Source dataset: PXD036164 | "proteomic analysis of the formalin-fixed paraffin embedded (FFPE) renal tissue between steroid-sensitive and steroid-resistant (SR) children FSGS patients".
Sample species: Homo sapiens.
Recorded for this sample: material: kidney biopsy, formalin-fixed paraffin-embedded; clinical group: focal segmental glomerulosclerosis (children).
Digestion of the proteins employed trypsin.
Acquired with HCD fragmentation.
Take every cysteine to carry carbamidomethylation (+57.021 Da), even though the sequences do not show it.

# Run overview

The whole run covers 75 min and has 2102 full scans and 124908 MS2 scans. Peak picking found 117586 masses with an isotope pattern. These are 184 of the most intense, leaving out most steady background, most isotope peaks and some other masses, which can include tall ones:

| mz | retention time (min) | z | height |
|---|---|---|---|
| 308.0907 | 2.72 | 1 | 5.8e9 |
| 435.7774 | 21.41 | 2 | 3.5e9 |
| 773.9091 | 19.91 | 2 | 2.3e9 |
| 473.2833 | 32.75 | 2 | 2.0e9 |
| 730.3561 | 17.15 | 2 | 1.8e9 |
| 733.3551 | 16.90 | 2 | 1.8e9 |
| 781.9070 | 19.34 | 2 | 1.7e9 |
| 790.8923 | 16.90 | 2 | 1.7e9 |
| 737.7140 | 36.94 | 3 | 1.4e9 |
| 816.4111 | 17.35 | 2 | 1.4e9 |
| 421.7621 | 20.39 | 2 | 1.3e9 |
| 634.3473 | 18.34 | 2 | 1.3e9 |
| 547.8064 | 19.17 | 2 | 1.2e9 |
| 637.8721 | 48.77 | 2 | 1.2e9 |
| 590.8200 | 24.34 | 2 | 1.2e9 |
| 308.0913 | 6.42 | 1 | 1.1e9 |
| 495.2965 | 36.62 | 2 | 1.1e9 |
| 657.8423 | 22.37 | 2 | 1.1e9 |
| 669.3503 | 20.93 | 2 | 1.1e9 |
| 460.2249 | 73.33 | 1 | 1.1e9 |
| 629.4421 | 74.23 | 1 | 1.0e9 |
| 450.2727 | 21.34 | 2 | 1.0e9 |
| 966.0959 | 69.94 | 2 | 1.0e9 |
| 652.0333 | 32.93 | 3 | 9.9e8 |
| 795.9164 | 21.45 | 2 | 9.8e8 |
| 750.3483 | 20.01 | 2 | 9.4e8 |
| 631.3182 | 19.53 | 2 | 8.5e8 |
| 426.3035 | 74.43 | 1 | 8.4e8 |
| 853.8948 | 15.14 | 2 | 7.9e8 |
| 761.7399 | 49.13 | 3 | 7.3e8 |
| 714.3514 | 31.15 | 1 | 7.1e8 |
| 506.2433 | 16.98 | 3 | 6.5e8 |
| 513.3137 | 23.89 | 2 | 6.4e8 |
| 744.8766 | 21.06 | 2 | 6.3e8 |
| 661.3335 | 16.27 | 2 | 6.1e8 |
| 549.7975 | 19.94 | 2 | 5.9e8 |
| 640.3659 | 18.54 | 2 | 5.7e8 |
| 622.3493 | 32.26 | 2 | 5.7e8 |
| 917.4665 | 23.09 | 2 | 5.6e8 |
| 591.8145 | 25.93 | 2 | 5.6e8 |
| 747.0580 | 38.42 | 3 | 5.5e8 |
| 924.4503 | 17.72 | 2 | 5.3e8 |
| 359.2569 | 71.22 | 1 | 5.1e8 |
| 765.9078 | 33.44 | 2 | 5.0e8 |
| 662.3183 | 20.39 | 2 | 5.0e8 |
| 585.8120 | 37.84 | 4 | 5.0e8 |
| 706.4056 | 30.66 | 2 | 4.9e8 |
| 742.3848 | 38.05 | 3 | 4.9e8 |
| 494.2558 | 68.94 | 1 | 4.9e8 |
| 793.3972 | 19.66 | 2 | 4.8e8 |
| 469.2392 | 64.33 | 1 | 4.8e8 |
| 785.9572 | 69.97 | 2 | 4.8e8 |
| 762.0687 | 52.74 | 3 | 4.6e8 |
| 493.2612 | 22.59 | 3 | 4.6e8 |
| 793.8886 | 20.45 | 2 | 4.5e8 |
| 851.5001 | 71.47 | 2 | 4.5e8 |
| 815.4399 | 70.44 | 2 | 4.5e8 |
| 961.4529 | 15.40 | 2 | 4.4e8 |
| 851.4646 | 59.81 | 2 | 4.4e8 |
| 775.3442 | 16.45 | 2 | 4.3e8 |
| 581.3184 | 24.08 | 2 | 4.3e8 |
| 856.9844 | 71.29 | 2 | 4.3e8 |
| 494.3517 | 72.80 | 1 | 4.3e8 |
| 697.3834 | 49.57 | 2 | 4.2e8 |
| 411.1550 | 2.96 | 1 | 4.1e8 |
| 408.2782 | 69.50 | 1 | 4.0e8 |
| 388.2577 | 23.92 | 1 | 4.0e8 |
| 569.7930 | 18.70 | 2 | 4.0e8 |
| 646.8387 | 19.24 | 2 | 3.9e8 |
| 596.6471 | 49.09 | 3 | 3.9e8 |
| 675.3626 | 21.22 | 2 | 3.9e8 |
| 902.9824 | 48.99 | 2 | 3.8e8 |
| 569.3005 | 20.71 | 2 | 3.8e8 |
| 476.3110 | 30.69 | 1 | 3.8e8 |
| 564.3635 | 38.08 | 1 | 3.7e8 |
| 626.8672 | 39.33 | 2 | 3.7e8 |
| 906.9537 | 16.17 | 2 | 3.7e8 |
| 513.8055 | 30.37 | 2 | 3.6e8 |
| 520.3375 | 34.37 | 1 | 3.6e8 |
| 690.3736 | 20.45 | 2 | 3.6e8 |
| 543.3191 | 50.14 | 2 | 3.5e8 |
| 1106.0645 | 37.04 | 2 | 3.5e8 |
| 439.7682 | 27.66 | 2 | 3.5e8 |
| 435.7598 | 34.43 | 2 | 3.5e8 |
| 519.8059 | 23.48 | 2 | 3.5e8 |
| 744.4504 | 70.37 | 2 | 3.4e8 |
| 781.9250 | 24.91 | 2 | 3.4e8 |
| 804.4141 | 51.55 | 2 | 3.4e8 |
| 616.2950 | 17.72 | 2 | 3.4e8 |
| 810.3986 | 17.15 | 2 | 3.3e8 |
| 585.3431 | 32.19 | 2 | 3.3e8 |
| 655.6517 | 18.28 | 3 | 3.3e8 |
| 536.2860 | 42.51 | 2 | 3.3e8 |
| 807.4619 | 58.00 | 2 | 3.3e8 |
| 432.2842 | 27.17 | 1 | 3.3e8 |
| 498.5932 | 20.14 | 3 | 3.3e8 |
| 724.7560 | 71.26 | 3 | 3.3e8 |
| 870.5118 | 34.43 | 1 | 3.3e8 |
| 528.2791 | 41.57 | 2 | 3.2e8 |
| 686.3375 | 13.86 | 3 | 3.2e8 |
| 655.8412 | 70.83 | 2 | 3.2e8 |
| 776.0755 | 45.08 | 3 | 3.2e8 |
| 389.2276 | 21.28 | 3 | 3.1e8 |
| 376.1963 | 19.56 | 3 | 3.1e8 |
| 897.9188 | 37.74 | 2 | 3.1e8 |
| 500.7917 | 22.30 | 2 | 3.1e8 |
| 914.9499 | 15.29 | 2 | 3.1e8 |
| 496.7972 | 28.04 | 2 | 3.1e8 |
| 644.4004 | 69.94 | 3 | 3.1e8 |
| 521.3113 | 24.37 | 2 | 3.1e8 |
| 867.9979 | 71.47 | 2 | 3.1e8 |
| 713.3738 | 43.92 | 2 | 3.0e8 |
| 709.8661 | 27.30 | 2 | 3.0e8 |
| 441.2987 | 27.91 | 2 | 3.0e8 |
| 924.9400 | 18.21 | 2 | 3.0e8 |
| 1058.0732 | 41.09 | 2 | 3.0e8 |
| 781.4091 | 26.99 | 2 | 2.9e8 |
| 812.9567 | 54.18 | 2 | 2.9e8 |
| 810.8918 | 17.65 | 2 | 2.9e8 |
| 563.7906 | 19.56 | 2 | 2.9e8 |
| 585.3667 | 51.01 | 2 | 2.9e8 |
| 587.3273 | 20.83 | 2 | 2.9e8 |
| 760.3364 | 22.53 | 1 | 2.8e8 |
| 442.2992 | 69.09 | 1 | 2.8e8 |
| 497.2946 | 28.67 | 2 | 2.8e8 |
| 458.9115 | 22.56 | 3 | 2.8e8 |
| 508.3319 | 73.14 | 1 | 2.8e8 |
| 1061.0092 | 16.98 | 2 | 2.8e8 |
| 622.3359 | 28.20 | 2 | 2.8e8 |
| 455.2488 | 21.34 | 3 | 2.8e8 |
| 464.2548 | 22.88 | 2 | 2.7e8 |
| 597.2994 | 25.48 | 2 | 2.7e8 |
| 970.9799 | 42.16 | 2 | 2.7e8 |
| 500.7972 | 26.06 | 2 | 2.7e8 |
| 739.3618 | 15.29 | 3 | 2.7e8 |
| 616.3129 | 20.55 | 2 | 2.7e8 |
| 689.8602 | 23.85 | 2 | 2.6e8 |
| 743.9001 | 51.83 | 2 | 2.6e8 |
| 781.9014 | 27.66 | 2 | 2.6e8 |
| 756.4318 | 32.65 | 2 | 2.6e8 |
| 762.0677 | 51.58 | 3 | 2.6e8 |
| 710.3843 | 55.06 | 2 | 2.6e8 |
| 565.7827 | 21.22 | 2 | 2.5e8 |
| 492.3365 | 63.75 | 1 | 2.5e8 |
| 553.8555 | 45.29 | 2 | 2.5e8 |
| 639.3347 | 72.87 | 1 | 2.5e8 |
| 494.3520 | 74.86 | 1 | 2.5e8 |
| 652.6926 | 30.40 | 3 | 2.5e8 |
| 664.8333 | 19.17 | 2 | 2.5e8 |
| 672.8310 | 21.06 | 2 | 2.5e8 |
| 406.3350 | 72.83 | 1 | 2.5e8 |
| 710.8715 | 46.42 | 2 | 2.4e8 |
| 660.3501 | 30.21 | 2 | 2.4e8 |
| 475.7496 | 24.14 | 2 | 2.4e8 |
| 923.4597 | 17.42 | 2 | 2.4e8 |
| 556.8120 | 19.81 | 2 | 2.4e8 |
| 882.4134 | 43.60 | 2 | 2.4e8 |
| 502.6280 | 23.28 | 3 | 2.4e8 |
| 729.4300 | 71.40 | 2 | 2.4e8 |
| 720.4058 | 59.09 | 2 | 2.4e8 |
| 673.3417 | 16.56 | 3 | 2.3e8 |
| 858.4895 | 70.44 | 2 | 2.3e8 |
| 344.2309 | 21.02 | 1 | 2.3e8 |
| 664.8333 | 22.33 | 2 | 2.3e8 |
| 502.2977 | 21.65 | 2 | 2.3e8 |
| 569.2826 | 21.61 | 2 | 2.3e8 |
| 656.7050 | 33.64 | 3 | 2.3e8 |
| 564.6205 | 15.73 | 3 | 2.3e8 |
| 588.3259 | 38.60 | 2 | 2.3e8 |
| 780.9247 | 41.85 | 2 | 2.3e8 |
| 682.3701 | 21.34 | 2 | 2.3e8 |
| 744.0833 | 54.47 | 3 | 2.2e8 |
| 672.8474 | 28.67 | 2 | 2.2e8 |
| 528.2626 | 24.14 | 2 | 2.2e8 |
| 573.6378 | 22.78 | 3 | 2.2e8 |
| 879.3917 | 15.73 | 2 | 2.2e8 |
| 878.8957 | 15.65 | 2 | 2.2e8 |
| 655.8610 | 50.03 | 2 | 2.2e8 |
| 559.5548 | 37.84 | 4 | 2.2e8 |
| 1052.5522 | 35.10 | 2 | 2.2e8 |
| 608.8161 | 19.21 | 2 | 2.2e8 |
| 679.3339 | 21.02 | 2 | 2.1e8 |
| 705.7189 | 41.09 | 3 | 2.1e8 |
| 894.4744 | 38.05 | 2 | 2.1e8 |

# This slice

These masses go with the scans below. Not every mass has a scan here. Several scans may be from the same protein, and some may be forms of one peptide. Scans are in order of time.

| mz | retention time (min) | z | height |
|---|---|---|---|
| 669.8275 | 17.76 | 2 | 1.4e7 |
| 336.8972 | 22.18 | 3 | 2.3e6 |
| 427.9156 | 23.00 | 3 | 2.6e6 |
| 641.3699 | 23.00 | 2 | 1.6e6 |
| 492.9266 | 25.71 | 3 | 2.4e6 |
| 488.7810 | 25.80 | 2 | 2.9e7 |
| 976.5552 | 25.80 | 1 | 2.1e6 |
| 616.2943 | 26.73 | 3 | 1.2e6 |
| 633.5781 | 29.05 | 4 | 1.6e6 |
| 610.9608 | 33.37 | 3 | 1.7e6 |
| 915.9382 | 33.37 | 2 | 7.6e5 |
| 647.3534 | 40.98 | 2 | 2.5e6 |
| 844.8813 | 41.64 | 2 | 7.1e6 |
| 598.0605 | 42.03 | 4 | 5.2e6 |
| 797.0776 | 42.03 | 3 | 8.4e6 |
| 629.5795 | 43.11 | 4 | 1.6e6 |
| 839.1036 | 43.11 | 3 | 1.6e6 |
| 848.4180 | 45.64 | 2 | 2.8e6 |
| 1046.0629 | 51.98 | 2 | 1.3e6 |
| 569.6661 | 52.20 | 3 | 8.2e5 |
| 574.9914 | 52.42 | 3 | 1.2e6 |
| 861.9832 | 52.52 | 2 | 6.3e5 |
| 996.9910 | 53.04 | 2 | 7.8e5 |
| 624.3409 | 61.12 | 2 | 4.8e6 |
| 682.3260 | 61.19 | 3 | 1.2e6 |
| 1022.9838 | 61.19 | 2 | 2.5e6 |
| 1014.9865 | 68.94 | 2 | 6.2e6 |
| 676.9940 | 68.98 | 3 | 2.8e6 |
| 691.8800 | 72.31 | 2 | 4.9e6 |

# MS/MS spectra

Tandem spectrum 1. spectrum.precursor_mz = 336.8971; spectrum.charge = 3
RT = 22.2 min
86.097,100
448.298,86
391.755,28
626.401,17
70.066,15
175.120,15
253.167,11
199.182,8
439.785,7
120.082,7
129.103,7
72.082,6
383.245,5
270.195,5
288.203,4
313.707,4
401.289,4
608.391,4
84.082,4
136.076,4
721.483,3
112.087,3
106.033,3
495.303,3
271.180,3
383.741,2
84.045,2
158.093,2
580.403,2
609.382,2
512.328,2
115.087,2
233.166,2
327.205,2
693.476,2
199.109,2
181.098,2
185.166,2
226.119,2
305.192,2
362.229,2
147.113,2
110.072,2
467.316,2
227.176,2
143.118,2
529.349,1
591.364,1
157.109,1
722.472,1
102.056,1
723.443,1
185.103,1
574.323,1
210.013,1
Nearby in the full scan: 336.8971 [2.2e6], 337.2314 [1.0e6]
Peak labels: y1 175.120; y2 288.203; y3 401.289; y4 529.349; y5 626.401; y5²⁺ 313.707; y6²⁺ 391.755; y7²⁺ 448.298; b2 227.176; b5 608.391; b6 721.483; y1-H2O 157.109; y1-NH3 158.093; y2-H2O 270.195; y2-NH3 271.180; y5-NH3²⁺ 305.192; y6-NH3²⁺ 383.245; y7-NH3²⁺ 439.785; b5-NH3 591.364; a2 199.182; a6 693.476; int. PQ 226.119; int. LRPQ 495.303; immonium P 70.066; immonium Q-NH3 84.045; immonium L/I 86.097; immonium R-NH3 112.087
Peptide matches: {"LLRPQILR": "very high, 99%"}
Source protein: von Willebrand factor A domain-containing protein 1 (VWA1, Q6PCB0)

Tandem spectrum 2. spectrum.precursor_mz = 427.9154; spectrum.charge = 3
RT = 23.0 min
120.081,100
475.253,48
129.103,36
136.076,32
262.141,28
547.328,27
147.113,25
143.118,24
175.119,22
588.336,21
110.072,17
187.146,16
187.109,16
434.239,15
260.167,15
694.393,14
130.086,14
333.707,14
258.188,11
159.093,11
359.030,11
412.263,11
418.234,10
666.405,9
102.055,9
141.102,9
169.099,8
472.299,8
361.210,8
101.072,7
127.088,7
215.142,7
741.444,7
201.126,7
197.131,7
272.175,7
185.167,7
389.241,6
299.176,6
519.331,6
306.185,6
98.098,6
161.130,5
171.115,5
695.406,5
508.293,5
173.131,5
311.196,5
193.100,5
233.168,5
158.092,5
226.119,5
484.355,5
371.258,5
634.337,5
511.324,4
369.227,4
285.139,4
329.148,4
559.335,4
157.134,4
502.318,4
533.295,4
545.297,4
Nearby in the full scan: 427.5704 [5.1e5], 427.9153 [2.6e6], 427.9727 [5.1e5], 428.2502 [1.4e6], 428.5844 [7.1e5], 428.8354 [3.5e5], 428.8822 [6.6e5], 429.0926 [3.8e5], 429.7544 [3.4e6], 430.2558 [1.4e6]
Peak labels: y1 147.113; y2 262.141; y3 361.210; y4 418.234; y5 475.253; y6 588.336; b2 306.185; b3 434.239; b4 547.328; b5 694.393; y1-H2O 129.103; y1-NH3 130.086; a4 519.331; a5 666.405; int. LG-CO 143.118; int. LG 171.115; int. GGVD 329.148; immonium Q 101.072; immonium F 120.081; immonium Y 136.076
Peptide matches: {"YK(+14.02)QIFLGGVDK": "high, 85%"}
Source protein: ADP/ATP translocase 2 (SLC25A5, P05141) (or a close relative)

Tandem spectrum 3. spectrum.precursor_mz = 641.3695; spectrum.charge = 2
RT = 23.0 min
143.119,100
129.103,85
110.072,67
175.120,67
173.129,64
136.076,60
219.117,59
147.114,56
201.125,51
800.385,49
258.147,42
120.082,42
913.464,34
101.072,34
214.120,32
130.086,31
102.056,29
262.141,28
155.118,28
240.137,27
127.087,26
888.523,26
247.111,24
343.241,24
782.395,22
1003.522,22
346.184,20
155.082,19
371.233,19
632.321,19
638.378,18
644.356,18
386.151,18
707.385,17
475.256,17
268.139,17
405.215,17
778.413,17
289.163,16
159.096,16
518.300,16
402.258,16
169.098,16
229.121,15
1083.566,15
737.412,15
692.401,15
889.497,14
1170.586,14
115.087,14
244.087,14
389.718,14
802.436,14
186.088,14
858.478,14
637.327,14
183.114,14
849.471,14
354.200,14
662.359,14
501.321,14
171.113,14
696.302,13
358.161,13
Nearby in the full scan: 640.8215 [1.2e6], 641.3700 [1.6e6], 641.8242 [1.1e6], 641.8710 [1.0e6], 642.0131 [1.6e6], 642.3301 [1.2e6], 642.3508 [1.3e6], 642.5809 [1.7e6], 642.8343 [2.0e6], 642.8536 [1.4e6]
Peak labels: no ion series assigned
Peptide matches: no peptide assigned

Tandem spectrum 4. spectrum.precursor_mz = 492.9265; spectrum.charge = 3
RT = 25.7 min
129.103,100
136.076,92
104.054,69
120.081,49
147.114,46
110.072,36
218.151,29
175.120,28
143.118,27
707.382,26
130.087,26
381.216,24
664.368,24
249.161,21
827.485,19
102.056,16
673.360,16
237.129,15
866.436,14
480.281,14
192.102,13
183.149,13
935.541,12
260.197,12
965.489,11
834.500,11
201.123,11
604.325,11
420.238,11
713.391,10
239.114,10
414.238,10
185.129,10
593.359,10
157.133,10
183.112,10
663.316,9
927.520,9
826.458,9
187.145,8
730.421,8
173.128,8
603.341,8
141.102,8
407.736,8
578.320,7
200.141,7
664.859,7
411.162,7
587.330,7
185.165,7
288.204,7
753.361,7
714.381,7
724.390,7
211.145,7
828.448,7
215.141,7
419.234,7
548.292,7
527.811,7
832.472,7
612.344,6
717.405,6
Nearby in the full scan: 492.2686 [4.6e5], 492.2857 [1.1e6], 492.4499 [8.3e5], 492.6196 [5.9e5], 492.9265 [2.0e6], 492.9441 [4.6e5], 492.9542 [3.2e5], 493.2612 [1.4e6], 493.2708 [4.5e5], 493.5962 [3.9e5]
Peak labels: y1 147.114; y2 218.151; y3 381.216; y4 480.281; y5 593.359; y8 834.500; y9 935.541; y11²⁺ 587.330; y13²⁺ 673.360; y1-H2O 129.103; y1-NH3 130.087; y2-H2O 200.141; y2-NH3 201.123; y10-H2O²⁺ 527.811; y11-H2O²⁺ 578.320; y13-NH3²⁺ 664.859; int. GDTH 411.162; immonium M 104.054; immonium H 110.072; immonium Y 136.076
Peptide matches: {"MGDTHTGLALVYAK": "very high, 99%"}
Source protein: von Willebrand factor A domain-containing protein 1 (VWA1, Q6PCB0)

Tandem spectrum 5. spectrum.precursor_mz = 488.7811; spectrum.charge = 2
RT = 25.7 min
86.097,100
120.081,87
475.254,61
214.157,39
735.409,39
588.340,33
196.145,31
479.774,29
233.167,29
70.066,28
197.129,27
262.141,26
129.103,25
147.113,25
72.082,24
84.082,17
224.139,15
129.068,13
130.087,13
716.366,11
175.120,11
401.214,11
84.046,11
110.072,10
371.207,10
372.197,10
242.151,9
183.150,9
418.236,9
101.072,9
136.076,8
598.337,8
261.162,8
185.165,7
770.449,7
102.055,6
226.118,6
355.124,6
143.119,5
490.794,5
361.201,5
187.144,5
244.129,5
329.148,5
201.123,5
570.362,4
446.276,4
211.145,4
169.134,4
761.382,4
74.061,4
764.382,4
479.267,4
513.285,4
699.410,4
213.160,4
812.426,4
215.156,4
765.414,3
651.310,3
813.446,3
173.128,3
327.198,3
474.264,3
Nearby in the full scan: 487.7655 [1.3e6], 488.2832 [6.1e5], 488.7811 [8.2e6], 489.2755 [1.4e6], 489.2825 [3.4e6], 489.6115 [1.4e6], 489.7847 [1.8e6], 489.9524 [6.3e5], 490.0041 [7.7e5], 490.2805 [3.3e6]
Compared with scan 2, the neutral mass is about 305.18 Da lighter. Shared peaks include scan 2's y1, y2, y4, y5 and y6. Shifted by that mass: that scan's b4 to 242.151 (b2 here).
Peak labels: y1 147.113; y2 262.141; y4 418.236; y5 475.254; y6 588.340; y7 735.409; b2 242.151; y1-H2O 129.103; y1-NH3 130.087; y2-H2O 244.129; b2-H2O 224.139; b3-H2O 371.207; b3-NH3 372.197; b6-H2O 598.337; b8-H2O 812.426; a1 101.072; a2 214.157; parent-H2O²⁺ 479.774; int. IF-CO 233.167; int. IF 261.162; int. GGVD 329.148; immonium V 72.082; immonium Q-NH3 84.046; immonium K-NH3 84.082; immonium L/I 86.097; immonium F 120.081
Peptide matches: {"QIFLGGVDK": "very high, 99%"}
Source protein: ADP/ATP translocase 2 (SLC25A5, P05141) (or a close relative)

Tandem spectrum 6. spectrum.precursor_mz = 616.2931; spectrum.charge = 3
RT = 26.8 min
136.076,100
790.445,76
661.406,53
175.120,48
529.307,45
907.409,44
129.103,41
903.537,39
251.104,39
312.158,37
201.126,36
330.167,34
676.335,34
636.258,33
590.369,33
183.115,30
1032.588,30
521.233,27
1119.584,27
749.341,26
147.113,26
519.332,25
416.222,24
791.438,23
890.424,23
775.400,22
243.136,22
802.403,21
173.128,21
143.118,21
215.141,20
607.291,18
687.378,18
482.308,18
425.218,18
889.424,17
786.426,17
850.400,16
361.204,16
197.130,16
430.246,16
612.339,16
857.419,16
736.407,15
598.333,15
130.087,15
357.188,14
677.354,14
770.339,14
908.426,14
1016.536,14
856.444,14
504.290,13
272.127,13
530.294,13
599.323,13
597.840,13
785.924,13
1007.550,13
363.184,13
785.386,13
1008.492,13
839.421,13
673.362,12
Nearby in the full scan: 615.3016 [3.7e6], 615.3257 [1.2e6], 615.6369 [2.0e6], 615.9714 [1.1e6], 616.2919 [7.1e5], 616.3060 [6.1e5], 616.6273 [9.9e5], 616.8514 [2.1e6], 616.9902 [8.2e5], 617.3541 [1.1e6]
Peak labels: y1 175.120; y2 361.204; y3 521.233; y4 636.258; y5 749.341; y6 850.400; y7 907.409; b4 416.222; b5 529.307; b6 676.335; b2-NH3 183.115; b6-CH4SO 612.339; b7-CH4SO 775.400; int. TDI-H2O 312.158; int. TDI 330.167; immonium Y 136.076
Peptide matches: {"K(+14.02)GTDIM(+15.99)YTGTLDCWR": "low, 50%", "KGTD(+14.02)IM(+15.99)YTGTLDCWR": "very low, 30%"}
Source protein: ADP/ATP translocase 2 (SLC25A5, P05141)

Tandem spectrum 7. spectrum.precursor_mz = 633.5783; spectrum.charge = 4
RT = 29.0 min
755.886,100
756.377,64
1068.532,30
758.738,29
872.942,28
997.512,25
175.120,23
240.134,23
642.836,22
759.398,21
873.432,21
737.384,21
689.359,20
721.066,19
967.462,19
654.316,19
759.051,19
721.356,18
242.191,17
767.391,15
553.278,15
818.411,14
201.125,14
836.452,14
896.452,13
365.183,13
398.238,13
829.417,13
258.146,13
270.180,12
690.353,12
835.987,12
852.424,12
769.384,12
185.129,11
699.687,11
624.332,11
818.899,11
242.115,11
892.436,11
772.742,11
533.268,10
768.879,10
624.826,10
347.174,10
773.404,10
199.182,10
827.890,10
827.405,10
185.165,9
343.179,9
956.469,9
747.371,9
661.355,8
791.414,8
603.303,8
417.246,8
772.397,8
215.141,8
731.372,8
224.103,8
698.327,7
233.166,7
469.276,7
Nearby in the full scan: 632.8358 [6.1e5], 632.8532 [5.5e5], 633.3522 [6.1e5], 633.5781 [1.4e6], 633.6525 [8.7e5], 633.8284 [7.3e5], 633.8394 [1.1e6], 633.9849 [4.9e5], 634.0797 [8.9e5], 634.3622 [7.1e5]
Peak labels: y1 175.120; y5 553.278; y6 654.316; y7 767.391; y8 896.452; y9 997.512; y10 1068.532; y11²⁺ 603.303; b3 258.146; b15²⁺ 818.411; b19³⁺ 689.359; b21³⁺ 737.384; y15-H2O²⁺ 827.405; b3-H2O 240.134; b14-NH3²⁺ 759.398
Peptide matches: {"GSILDAM(+15.99)RPQQLHATEITSSGFR": "high, 90%"}
Source protein: von Willebrand factor A domain-containing protein 1 (VWA1, Q6PCB0)

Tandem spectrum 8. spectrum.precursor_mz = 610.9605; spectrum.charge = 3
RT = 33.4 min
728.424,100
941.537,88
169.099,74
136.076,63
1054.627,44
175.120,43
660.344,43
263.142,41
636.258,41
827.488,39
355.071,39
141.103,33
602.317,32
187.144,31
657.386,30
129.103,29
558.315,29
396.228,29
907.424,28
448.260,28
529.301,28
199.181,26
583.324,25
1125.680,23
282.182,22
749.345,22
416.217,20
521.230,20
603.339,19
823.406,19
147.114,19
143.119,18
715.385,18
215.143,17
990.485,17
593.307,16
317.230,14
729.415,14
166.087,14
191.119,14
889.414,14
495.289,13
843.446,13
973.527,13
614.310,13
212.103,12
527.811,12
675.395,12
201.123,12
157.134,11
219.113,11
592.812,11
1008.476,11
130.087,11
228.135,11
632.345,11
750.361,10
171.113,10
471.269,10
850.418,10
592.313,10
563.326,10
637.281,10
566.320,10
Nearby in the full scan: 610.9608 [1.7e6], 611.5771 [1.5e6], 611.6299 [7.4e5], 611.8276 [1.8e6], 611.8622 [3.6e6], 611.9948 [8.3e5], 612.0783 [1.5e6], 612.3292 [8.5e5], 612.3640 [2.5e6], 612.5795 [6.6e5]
Peak labels: no ion series assigned
Peptide matches: not identified

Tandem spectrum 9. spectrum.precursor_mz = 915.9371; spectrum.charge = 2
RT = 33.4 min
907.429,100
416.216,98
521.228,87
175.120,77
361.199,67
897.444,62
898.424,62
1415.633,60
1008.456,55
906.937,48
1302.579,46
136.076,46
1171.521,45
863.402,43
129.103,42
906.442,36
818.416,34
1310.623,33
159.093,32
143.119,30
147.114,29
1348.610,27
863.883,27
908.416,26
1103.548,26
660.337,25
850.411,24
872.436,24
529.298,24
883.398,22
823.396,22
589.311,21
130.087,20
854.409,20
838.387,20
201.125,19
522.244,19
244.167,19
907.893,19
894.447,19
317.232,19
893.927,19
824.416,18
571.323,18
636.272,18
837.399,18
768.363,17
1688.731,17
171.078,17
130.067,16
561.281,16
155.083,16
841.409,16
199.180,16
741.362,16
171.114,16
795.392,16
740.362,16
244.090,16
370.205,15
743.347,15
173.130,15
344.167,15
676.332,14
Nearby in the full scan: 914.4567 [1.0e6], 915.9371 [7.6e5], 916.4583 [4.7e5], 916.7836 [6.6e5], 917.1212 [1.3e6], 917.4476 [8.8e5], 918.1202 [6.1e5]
Peak labels: y1 175.120; y2 361.199; y3 521.228; y8 1008.456; y9 1171.521; y10 1302.579; y11 1415.633; y14 1688.731; b4 416.216; b5 529.298; b6 660.337; b7 823.396; b12 1310.623; y2-NH3 344.167; b8-H2O 906.442; b11-H2O²⁺ 589.311; parent-H2O²⁺ 906.937; parent-NH3²⁺ 907.429; immonium Y 136.076; immonium W 159.093
Peptide matches: {"K(+14.02)GTDIMYTGTLDCWR": "moderate, 70%", "KGTD(+14.02)IMYTGTLDCWR": "very low, 15%"}
Source protein: ADP/ATP translocase 2 (SLC25A5, P05141)

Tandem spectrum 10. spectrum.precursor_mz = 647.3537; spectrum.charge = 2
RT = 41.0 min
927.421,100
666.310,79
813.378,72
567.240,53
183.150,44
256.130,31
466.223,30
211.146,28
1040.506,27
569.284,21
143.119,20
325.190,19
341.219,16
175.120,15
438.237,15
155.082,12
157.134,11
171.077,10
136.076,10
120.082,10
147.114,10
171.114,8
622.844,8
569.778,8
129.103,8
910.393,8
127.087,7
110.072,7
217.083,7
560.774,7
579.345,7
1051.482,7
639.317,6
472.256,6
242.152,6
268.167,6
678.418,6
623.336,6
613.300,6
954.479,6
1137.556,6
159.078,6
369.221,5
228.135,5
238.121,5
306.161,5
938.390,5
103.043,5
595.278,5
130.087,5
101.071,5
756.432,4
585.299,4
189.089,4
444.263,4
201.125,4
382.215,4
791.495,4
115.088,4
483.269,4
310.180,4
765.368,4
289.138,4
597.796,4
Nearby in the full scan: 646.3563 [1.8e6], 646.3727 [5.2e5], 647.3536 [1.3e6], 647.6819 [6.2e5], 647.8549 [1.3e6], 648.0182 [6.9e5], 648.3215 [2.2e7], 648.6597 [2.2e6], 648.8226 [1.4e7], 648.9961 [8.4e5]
Peak labels: y1 147.114; y2 310.180; y4 579.345; y5 678.418; y6 791.495; b2 171.114; b3 228.135; y1-H2O 129.103; y1-NH3 130.087; a2 143.119; immonium Y 136.076
Peptide matches: {"GLGDCLVK(+27.99)IYK": "low, 40%"}
Source protein: ADP/ATP translocase 2 (SLC25A5, P05141), if the peptide is right

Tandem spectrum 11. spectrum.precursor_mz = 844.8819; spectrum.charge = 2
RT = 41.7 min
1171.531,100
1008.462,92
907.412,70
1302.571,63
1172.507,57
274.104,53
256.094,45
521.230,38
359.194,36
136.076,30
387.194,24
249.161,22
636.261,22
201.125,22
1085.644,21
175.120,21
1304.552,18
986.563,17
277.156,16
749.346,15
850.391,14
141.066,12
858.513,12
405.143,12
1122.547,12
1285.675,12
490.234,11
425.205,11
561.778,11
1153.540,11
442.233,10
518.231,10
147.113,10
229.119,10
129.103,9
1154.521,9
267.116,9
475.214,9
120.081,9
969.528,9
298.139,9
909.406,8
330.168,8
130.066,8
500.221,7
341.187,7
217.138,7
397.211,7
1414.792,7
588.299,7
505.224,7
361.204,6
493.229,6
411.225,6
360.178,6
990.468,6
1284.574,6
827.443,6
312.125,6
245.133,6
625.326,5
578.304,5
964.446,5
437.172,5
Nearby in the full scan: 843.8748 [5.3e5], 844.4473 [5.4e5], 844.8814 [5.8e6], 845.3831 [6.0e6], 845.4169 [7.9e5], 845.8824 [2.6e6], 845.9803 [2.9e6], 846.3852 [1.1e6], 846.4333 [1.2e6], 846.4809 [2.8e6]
Peak labels: y1 175.120; y2 361.204; y3 521.230; y4 636.261; y5 749.346; y6 850.391; y7 907.412; y8 1008.462; y9 1171.531; y10 1302.571; b3 274.104; b4 387.194; b5 518.231; y10-H2O 1284.574; b2-H2O 141.066; b3-H2O 256.094; b5-H2O 500.221; a4 359.194; a5 490.234; int. DI-CO 201.125; int. IM-CO 217.138; int. DI 229.119; int. IM 245.133; int. TDI 330.168; immonium Y 136.076
Peptide matches: {"GTDIMYTGTLDCWR": "very high, 99%"}
Source protein: ADP/ATP translocase 2 (SLC25A5, P05141)

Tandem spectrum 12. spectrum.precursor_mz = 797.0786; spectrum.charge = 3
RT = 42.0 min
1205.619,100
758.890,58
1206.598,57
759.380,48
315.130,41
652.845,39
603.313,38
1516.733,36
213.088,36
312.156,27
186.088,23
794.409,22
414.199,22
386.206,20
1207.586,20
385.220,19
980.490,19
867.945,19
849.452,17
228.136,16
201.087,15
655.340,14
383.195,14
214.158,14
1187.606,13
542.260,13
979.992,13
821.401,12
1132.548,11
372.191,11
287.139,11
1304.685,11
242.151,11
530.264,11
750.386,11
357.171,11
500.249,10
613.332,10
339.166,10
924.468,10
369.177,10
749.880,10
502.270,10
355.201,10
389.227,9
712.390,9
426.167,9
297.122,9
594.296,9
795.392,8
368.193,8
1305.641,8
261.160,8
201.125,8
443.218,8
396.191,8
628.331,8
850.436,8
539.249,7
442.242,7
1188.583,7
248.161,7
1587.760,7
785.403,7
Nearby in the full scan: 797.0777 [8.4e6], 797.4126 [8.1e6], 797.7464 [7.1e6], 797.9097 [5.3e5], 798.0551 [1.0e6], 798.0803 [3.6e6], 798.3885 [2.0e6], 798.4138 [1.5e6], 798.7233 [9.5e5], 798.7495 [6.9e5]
Peak labels: y2 248.161; y3 385.220; y4 500.249; y5 613.332; y6 712.390; y7 849.452; y8 980.490; y10 1205.619; y10²⁺ 603.313; y11 1304.685; y11²⁺ 652.845; y13 1516.733; y13²⁺ 758.890; y14²⁺ 794.409; y15²⁺ 867.945; y16²⁺ 924.468; b3 186.088; b4 315.130; b5 414.199; b6 542.260; b7 655.340; y3-NH3 368.193; y10-H2O 1187.606; y10-NH3 1188.583; y10-H2O²⁺ 594.296; y13-H2O²⁺ 749.880; y14-H2O²⁺ 785.403; y17-NH3²⁺ 979.992; b4-H2O 297.122; b5-H2O 396.191; a5 386.206; int. AE 201.087; int. PD 213.088; int. QI-CO 214.158; int. VQ 228.136; int. QI 242.151; int. IF 261.160; int. PDV 312.156; int. APDV 383.195; y13-H2O²⁺ 13C 750.386
Peptide matches: {"GGAEVQIFAPDVPQMHVIDHTK": "very high, 99%"}
Source protein: Glutamine amidotransferase-like class 1 domain-containing protein 3, mitochondrial (GATD3, P0DPI2)

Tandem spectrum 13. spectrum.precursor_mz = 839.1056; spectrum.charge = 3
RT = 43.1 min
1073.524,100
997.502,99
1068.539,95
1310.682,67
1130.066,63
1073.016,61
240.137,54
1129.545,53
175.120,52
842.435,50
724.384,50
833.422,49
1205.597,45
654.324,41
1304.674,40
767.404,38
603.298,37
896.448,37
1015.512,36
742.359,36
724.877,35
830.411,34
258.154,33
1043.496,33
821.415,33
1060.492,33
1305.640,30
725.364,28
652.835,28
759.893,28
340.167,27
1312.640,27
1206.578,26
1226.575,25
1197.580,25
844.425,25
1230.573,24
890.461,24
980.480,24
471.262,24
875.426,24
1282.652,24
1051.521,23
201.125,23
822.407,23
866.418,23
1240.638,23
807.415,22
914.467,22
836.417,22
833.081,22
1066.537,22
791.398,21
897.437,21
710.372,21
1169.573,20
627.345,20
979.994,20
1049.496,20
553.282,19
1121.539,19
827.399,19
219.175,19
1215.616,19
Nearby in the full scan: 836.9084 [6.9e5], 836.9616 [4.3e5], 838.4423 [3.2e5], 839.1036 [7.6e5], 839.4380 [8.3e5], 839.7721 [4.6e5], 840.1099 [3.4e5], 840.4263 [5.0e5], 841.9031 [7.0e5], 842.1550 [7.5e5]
Compared with scan 7, this peptide measures about 15.99 Da lighter. Recurring here: scan 7's y1, y5, y6, y7, y8, y9, y10 and y11²⁺.
Peak labels: y1 175.120; y5 553.282; y6 654.324; y7 767.404; y8 896.448; y9 997.502; y10 1068.539; y11 1205.597; y11²⁺ 603.298; y15²⁺ 836.417; y16²⁺ 914.467; y17²⁺ 979.994; y18²⁺ 1015.512; y19²⁺ 1073.016; b8 844.425; b12 1310.682; b13²⁺ 724.384; b14²⁺ 759.893; y9-NH3 980.480; b3-H2O 240.137; b8-NH3 827.399; b10-H2O 1051.521; b16-NH3²⁺ 866.418; parent-H2O³⁺ 833.081; parent-NH3³⁺ 833.422; int. SI 201.125; y19²⁺ 13C 1073.524
Peptide matches: {"GSILDAMRPQQLHATEITSSGFR": "very high, 99%"}
Source protein: von Willebrand factor A domain-containing protein 1 (VWA1, Q6PCB0)

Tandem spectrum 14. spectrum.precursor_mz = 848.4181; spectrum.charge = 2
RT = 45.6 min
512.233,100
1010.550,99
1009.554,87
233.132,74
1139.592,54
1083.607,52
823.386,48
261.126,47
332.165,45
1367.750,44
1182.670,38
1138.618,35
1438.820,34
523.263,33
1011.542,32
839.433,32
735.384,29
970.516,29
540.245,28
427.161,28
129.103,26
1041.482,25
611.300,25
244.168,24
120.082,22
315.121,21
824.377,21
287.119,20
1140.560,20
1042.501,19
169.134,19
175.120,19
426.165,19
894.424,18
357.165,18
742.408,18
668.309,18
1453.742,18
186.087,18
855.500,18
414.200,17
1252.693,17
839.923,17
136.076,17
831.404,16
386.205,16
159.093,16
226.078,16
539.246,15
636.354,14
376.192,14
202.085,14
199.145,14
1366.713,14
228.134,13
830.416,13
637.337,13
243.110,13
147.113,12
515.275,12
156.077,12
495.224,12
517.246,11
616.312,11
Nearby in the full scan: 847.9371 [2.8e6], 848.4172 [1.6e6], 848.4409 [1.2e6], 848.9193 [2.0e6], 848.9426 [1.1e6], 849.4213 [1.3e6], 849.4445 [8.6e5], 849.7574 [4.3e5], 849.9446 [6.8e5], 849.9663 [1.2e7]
Compared with scan 12, this peptide measures about 693.39 Da lighter. The peaks in common include scan 12's b3 and b5. Moved by the same mass: that scan's y10 to 512.233 (y4 here), y11 to 611.300 (y5 here).
Peak labels: y1 156.077; y2 287.119; y4 512.233; y5 611.300; y7 823.386; y8 894.424; y9 1041.482; b3 186.087; b5 414.200; b10 970.516; b7-H2O 637.337; a5 386.205; int. PDVPQM 668.309; immonium F 120.082
Peptide matches: {"GGAEVQIFAPDVPQMH": "very high, 99%"}
Source protein: Glutamine amidotransferase-like class 1 domain-containing protein 3, mitochondrial (GATD3, P0DPI2)

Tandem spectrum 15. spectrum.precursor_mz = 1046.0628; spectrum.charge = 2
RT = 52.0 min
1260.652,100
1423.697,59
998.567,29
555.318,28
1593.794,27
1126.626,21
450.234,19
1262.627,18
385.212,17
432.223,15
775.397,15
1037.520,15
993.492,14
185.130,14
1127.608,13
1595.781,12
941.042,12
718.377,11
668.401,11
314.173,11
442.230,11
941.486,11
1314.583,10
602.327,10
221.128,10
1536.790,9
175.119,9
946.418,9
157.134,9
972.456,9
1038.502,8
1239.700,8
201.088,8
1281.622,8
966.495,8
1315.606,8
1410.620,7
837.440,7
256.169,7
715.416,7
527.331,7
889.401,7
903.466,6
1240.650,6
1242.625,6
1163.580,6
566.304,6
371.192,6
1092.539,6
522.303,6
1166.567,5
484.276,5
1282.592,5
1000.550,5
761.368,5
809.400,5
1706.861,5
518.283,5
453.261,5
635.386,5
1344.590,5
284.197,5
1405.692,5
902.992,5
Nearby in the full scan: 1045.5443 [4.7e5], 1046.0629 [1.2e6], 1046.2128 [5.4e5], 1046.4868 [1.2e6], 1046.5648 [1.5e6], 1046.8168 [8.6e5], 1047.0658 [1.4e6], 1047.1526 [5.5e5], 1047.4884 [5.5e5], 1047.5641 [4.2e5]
Peak labels: no ion series assigned
Peptide matches: none found

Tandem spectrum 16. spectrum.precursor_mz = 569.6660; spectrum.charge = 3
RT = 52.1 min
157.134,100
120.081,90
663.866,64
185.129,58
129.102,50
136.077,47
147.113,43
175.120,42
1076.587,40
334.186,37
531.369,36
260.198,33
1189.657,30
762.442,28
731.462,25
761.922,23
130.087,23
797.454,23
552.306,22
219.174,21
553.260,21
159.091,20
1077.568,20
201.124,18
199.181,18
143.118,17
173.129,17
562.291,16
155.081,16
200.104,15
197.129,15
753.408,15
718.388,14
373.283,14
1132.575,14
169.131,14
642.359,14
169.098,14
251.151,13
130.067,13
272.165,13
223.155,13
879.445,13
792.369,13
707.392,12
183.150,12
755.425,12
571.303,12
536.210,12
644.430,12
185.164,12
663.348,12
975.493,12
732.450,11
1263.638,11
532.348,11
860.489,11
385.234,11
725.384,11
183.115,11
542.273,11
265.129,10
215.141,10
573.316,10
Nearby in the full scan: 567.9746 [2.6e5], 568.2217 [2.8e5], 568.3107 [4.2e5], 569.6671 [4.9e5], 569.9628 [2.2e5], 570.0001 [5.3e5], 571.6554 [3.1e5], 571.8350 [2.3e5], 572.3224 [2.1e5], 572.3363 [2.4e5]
Peak labels: y1 147.113; y2 260.198; y3 373.283; y6 644.430; y7 731.462; y10 1076.587; y11 1189.657; y12²⁺ 663.866; y14²⁺ 761.922; y15²⁺ 797.454; b2 185.129; b12 1263.638; y1-H2O 129.102; y1-NH3 130.087; y14-NH3²⁺ 753.408; a2 157.134; int. PVH 334.186; int. PVHIDT 663.348
Peptide matches: {"IAPVHIDTESISALIK": "very high, 99%"}
Source protein: Sister chromatid cohesion protein PDS5 homolog B (PDS5B, Q9NTI5)

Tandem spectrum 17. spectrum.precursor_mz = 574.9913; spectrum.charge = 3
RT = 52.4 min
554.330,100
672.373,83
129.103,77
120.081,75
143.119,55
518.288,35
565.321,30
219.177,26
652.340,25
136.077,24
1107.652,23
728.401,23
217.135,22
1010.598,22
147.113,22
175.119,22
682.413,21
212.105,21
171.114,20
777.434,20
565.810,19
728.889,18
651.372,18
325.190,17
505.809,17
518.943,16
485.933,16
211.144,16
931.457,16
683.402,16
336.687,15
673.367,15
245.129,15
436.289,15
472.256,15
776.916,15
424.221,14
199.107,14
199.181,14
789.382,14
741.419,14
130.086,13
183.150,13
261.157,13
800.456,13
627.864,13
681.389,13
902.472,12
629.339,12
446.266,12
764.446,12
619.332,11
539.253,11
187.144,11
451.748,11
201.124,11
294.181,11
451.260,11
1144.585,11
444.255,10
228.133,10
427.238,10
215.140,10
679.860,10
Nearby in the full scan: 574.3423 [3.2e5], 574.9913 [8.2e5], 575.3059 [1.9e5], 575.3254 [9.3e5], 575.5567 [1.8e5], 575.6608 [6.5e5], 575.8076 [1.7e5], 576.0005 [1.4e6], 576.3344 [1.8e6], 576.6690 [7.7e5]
Peak labels: y1 147.113; y2 261.157; y3 424.221; y4 539.253; y5 652.340; y6 789.382; y7 902.472; y7²⁺ 451.748; y9 1144.585; y10²⁺ 629.339; y11²⁺ 679.860; y12²⁺ 728.401; y12³⁺ 485.933; y13²⁺ 776.916; y13³⁺ 518.288; b2 171.114; y1-H2O 129.103; y1-NH3 130.086; a2 143.119; int. PPTLLE 651.372; immonium Y 136.077
Peptide matches: {"GLPPTLLELHLDYNK": "very high, 99%"}
Source protein: Asporin (ASPN, Q9BXN1)

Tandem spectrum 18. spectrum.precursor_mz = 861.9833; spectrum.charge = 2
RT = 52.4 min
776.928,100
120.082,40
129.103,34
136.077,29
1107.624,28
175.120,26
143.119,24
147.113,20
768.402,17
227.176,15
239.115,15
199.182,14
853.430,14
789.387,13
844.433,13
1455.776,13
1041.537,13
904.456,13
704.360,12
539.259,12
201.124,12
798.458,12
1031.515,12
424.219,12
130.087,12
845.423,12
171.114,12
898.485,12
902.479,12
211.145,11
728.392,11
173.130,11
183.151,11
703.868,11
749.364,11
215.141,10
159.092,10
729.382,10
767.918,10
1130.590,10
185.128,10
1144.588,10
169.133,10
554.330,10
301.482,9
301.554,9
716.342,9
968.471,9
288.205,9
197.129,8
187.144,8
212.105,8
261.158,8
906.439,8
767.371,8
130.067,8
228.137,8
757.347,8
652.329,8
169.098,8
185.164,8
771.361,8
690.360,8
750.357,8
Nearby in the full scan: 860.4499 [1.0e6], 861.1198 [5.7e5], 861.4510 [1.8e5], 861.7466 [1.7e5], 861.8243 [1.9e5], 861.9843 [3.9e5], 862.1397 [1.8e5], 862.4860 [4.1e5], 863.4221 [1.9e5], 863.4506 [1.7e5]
Same neutral mass as scan 17, in a different charge state and at about the same time. The peaks in common include that scan's y2, y3, y5, y6, y7, y9, y12²⁺ and y13²⁺.
Peak labels: y1 147.113; y2 261.158; y3 424.219; y5 652.329; y6 789.387; y7 902.479; y8 1031.515; y9 1144.588; y12 1455.776; y12²⁺ 728.392; y13²⁺ 776.928; b2 171.114; y1-H2O 129.103; y1-NH3 130.087; y13-H2O²⁺ 767.918; y13-NH3²⁺ 768.402; a2 143.119; immonium Y 136.077
Peptide matches: {"GLPPTLLELHLDYNK": "very high, 99%"}
Source protein: Asporin (ASPN, Q9BXN1)

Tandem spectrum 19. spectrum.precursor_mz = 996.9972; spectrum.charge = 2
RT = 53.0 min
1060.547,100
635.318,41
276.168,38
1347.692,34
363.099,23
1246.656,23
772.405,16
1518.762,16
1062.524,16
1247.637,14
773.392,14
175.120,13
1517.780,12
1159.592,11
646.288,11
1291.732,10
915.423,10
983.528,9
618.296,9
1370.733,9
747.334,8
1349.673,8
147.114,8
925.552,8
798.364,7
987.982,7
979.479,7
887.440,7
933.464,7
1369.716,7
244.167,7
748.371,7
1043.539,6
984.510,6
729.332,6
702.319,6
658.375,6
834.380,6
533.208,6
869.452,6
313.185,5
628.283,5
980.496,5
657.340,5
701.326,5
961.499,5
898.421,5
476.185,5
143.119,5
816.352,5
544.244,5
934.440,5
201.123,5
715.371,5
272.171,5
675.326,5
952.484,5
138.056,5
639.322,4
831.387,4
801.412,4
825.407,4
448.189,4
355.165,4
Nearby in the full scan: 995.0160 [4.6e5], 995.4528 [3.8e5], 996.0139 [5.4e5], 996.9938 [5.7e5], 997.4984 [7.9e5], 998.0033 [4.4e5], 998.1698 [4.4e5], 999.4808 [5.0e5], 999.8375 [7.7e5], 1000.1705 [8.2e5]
Peak labels: y1 175.120; y2 276.168; y5 635.318; y9 1060.547; y10 1159.592; y11 1246.656; y12 1347.692; y14 1517.780; b3 363.099; b4 476.185; b5 533.208; b6 646.288; b7 747.334; b8 834.380; y5-NH3 618.296; b6-H2O 628.283; b7-H2O 729.332; b8-H2O 816.352; b9-H2O 915.423; a4 448.189; parent-H2O²⁺ 987.982
Peptide matches: {"CSDLGLTSVPTNIPFDTR": "very high, 99%"}
Source protein: Asporin (ASPN, Q9BXN1)

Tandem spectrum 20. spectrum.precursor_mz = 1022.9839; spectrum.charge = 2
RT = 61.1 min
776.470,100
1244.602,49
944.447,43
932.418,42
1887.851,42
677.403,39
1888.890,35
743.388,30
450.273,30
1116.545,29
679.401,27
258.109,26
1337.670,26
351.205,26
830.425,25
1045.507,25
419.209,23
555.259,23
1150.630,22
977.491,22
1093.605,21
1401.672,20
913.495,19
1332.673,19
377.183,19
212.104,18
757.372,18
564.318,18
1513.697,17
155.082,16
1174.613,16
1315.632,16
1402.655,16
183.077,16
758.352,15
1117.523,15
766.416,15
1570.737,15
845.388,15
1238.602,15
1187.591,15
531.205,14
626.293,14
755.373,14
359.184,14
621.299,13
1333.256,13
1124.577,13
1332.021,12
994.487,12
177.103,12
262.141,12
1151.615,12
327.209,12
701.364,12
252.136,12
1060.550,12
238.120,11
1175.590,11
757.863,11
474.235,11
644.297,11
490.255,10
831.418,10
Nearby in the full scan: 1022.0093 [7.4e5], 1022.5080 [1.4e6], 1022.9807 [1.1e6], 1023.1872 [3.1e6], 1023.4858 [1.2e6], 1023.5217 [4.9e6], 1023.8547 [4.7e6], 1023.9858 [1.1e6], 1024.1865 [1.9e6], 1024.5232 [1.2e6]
Peak labels: y3 419.209; y6 743.388; y7 830.425; y8 977.491; y9 1124.577; y10 1238.602; y11 1401.672; b5 531.205; b6 644.297; y8-CH4SO 913.495; y10-CH4SO 1174.613; y11-CH4SO 1337.670; b2-H2O 155.082
Peptide matches: {"ATENDIYNFFSPLNPM(+15.99)R": "very high, 99%"}
Source protein: Heterogeneous nuclear ribonucleoprotein H2 (HNRNPH2, P55795)
Another precursor seems to contribute: EAGFPPGVVNIVPGYGPTAGAAISSHMDIDK [z=3] - b3 258.109; y2 262.141; y4 490.255; b8 755.373; y6 758.352; y7 845.388; y8 932.418; y9 1045.507; y10 1116.545; y12 1244.602; y13 1315.632

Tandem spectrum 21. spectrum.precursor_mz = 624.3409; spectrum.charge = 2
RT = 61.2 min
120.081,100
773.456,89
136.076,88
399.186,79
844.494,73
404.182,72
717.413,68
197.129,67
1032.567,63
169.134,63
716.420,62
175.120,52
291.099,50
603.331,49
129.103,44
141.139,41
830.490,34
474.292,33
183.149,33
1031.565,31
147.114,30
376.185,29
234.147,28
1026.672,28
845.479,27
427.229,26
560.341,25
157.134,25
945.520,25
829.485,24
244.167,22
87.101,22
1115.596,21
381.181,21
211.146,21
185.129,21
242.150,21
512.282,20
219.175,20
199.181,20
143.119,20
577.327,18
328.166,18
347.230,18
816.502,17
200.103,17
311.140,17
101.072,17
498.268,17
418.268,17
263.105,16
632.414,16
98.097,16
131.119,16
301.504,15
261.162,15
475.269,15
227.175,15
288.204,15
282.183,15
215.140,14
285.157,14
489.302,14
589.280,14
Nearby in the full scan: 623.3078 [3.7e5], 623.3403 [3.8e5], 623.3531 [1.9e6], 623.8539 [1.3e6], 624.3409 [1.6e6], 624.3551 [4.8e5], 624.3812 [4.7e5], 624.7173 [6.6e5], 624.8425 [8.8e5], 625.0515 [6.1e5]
Peak labels: y1 147.114; y2 234.147; y3 347.230; y4 418.268; y5 489.302; y6 560.341; y8 716.420; y9 773.456; y10 844.494; b2 291.099; b3 404.182; y1-H2O 129.103; a2 263.105; a3 376.185; int. LAG 242.150; int. AGGV 285.157; immonium F 120.081
Peptide matches: {"(+27.99)-DFLAGGVAAAISK": "high, 85%"}
Source protein: ADP/ATP translocase 2 (SLC25A5, P05141)

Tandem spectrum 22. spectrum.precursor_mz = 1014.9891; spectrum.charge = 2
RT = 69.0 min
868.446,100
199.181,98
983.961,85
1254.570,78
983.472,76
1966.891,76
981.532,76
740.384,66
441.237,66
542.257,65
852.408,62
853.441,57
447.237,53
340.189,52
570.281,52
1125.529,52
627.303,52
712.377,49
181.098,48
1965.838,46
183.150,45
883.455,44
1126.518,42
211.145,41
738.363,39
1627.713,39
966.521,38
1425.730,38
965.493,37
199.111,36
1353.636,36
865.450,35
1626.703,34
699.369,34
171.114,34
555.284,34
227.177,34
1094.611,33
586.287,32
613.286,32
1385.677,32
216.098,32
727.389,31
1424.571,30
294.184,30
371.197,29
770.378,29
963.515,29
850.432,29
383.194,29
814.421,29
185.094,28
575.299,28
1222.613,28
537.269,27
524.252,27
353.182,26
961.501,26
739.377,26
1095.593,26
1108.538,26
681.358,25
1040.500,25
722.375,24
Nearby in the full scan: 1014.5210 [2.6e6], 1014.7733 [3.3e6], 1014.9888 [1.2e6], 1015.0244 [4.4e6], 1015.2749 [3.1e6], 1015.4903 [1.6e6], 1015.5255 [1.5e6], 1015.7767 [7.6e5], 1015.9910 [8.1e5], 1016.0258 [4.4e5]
Compared with scan 20, the neutral mass is about 15.99 Da lighter. Moved by the same mass: that scan's y8 to 961.501, y10 to 1222.613, y11 to 1385.677.
Peak labels: y8 961.501; y10 1222.613; y11 1385.677
Peptide matches: {"ATENDIYNFFSPLNPMR": "high, 90%"}
Source protein: Heterogeneous nuclear ribonucleoprotein H2 (HNRNPH2, P55795)
Another precursor seems to contribute: IIPTLEEGLQLPSPTATSQLPLESDAVECLNYQHYK [z=4] - b2 227.177; y3 447.237; y4 575.299; y5 738.363; y6 852.408; y7 965.493; b10 1094.611; y8 1125.529; y9 1254.570; y10 1353.636

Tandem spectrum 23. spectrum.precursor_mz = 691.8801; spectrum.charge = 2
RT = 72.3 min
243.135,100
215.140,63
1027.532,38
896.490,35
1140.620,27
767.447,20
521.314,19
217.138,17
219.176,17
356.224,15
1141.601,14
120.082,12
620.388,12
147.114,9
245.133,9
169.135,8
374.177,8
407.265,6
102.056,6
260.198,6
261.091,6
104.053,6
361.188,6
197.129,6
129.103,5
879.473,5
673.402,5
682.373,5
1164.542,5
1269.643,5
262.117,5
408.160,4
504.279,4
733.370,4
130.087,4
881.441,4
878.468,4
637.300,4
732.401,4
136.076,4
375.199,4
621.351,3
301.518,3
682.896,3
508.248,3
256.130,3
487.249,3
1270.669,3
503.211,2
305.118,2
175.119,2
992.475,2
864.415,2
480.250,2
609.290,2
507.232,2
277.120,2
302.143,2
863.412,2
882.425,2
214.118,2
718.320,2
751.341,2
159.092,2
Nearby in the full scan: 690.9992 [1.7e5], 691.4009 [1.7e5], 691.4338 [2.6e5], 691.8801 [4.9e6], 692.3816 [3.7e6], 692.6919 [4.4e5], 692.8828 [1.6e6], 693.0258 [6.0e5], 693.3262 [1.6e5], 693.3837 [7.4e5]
Peak labels: y1 147.114; y2 260.198; y3 407.265; y4 521.314; y5 620.388; y6 767.447; y7 896.490; y8 1027.532; y9 1140.620; y10 1269.643; b2 243.135; b3 356.224; y1-H2O 129.103; y1-NH3 130.087; y4-NH3 504.279; y7-H2O 878.468; y7-NH3 879.473; a2 215.140; int. VN 214.118; int. IM-CO 217.138; int. IM 245.133; int. ME 261.091; int. NF 262.117; int. EF 277.120; int. FVN 361.188; int. EIM 374.177; int. MEF 408.160; int. MEFV 507.232; immonium E 102.056; immonium M 104.053; immonium F 120.082
Peptide matches: {"LEIMEFVNFLK": "very high, 99%"}
Source protein: Mitochondrial inner membrane m-AAA protease component AFG3L2 (AFG3L2, Q9Y4W6)

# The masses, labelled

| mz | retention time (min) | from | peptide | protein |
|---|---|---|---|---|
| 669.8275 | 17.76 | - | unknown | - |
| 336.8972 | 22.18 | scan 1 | LLRPQILR | VWA1 |
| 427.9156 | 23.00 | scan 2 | YK(+14.02)QIFLGGVDK | SLC25A5 (or a close relative) |
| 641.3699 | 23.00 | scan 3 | unknown | - |
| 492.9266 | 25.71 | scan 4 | MGDTHTGLALVYAK | VWA1 |
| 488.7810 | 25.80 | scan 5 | QIFLGGVDK | SLC25A5 (or a close relative) |
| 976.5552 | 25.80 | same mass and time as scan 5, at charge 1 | QIFLGGVDK | SLC25A5 (or a close relative) |
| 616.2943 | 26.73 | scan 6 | K(+14.02)GTDIM(+15.99)YTGTLDCWR (site uncertain) | SLC25A5 |
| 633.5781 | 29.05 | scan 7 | GSILDAM(+15.99)RPQQLHATEITSSGFR | VWA1 |
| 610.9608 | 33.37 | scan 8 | unknown | - |
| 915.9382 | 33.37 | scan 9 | K(+14.02)GTDIMYTGTLDCWR (site uncertain) | SLC25A5 |
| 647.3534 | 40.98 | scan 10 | GLGDCLVK(+27.99)IYK (only a guess) | SLC25A5, if the peptide is right |
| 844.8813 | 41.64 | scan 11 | GTDIMYTGTLDCWR | SLC25A5 |
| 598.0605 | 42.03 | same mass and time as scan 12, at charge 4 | GGAEVQIFAPDVPQMHVIDHTK | GATD3 |
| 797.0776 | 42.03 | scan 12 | GGAEVQIFAPDVPQMHVIDHTK | GATD3 |
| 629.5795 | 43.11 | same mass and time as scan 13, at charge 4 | GSILDAMRPQQLHATEITSSGFR | VWA1 |
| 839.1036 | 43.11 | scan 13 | GSILDAMRPQQLHATEITSSGFR | VWA1 |
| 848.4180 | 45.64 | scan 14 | GGAEVQIFAPDVPQMH | GATD3 |
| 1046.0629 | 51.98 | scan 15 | unknown | - |
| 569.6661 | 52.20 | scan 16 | IAPVHIDTESISALIK | PDS5B |
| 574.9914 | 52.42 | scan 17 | GLPPTLLELHLDYNK | ASPN |
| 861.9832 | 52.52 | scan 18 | GLPPTLLELHLDYNK | ASPN |
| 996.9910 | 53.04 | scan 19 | CSDLGLTSVPTNIPFDTR | ASPN |
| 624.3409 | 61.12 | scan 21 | (+27.99)-DFLAGGVAAAISK | SLC25A5 |
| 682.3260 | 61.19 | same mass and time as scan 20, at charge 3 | ATENDIYNFFSPLNPM(+15.99)R | HNRNPH2 |
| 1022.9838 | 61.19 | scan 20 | ATENDIYNFFSPLNPM(+15.99)R | HNRNPH2 |
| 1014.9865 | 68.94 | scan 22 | ATENDIYNFFSPLNPMR | HNRNPH2 |
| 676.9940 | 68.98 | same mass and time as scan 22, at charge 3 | ATENDIYNFFSPLNPMR | HNRNPH2 |
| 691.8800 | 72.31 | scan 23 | LEIMEFVNFLK | AFG3L2 |

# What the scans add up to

- Scans 1, 4, 7 and 13: 3 peptides of von Willebrand factor A domain-containing protein 1 (VWA1, Q6PCB0). These scans cover residues 108-121, 207-229 and 291-298 of its 445 residues.
- Scans 2, 5, 6, 9, 11 and 21: 5 peptides of ADP/ATP translocase 2 (SLC25A5, P05141). These scans cover residues 11-23, 95-105 and 245-259 of its 298 residues. 2 of the peptides could also come from a close relative. Scan 10 may belong here too.
- Scans 12 and 14: 2 peptides of Glutamine amidotransferase-like class 1 domain-containing protein 3, mitochondrial (GATD3, P0DPI2). These scans cover residues 73-94 of its 268 residues.
- Scans 17, 18 and 19: 2 peptides of Asporin (ASPN, Q9BXN1). These scans cover residues 88-105 and 238-252 of its 380 residues.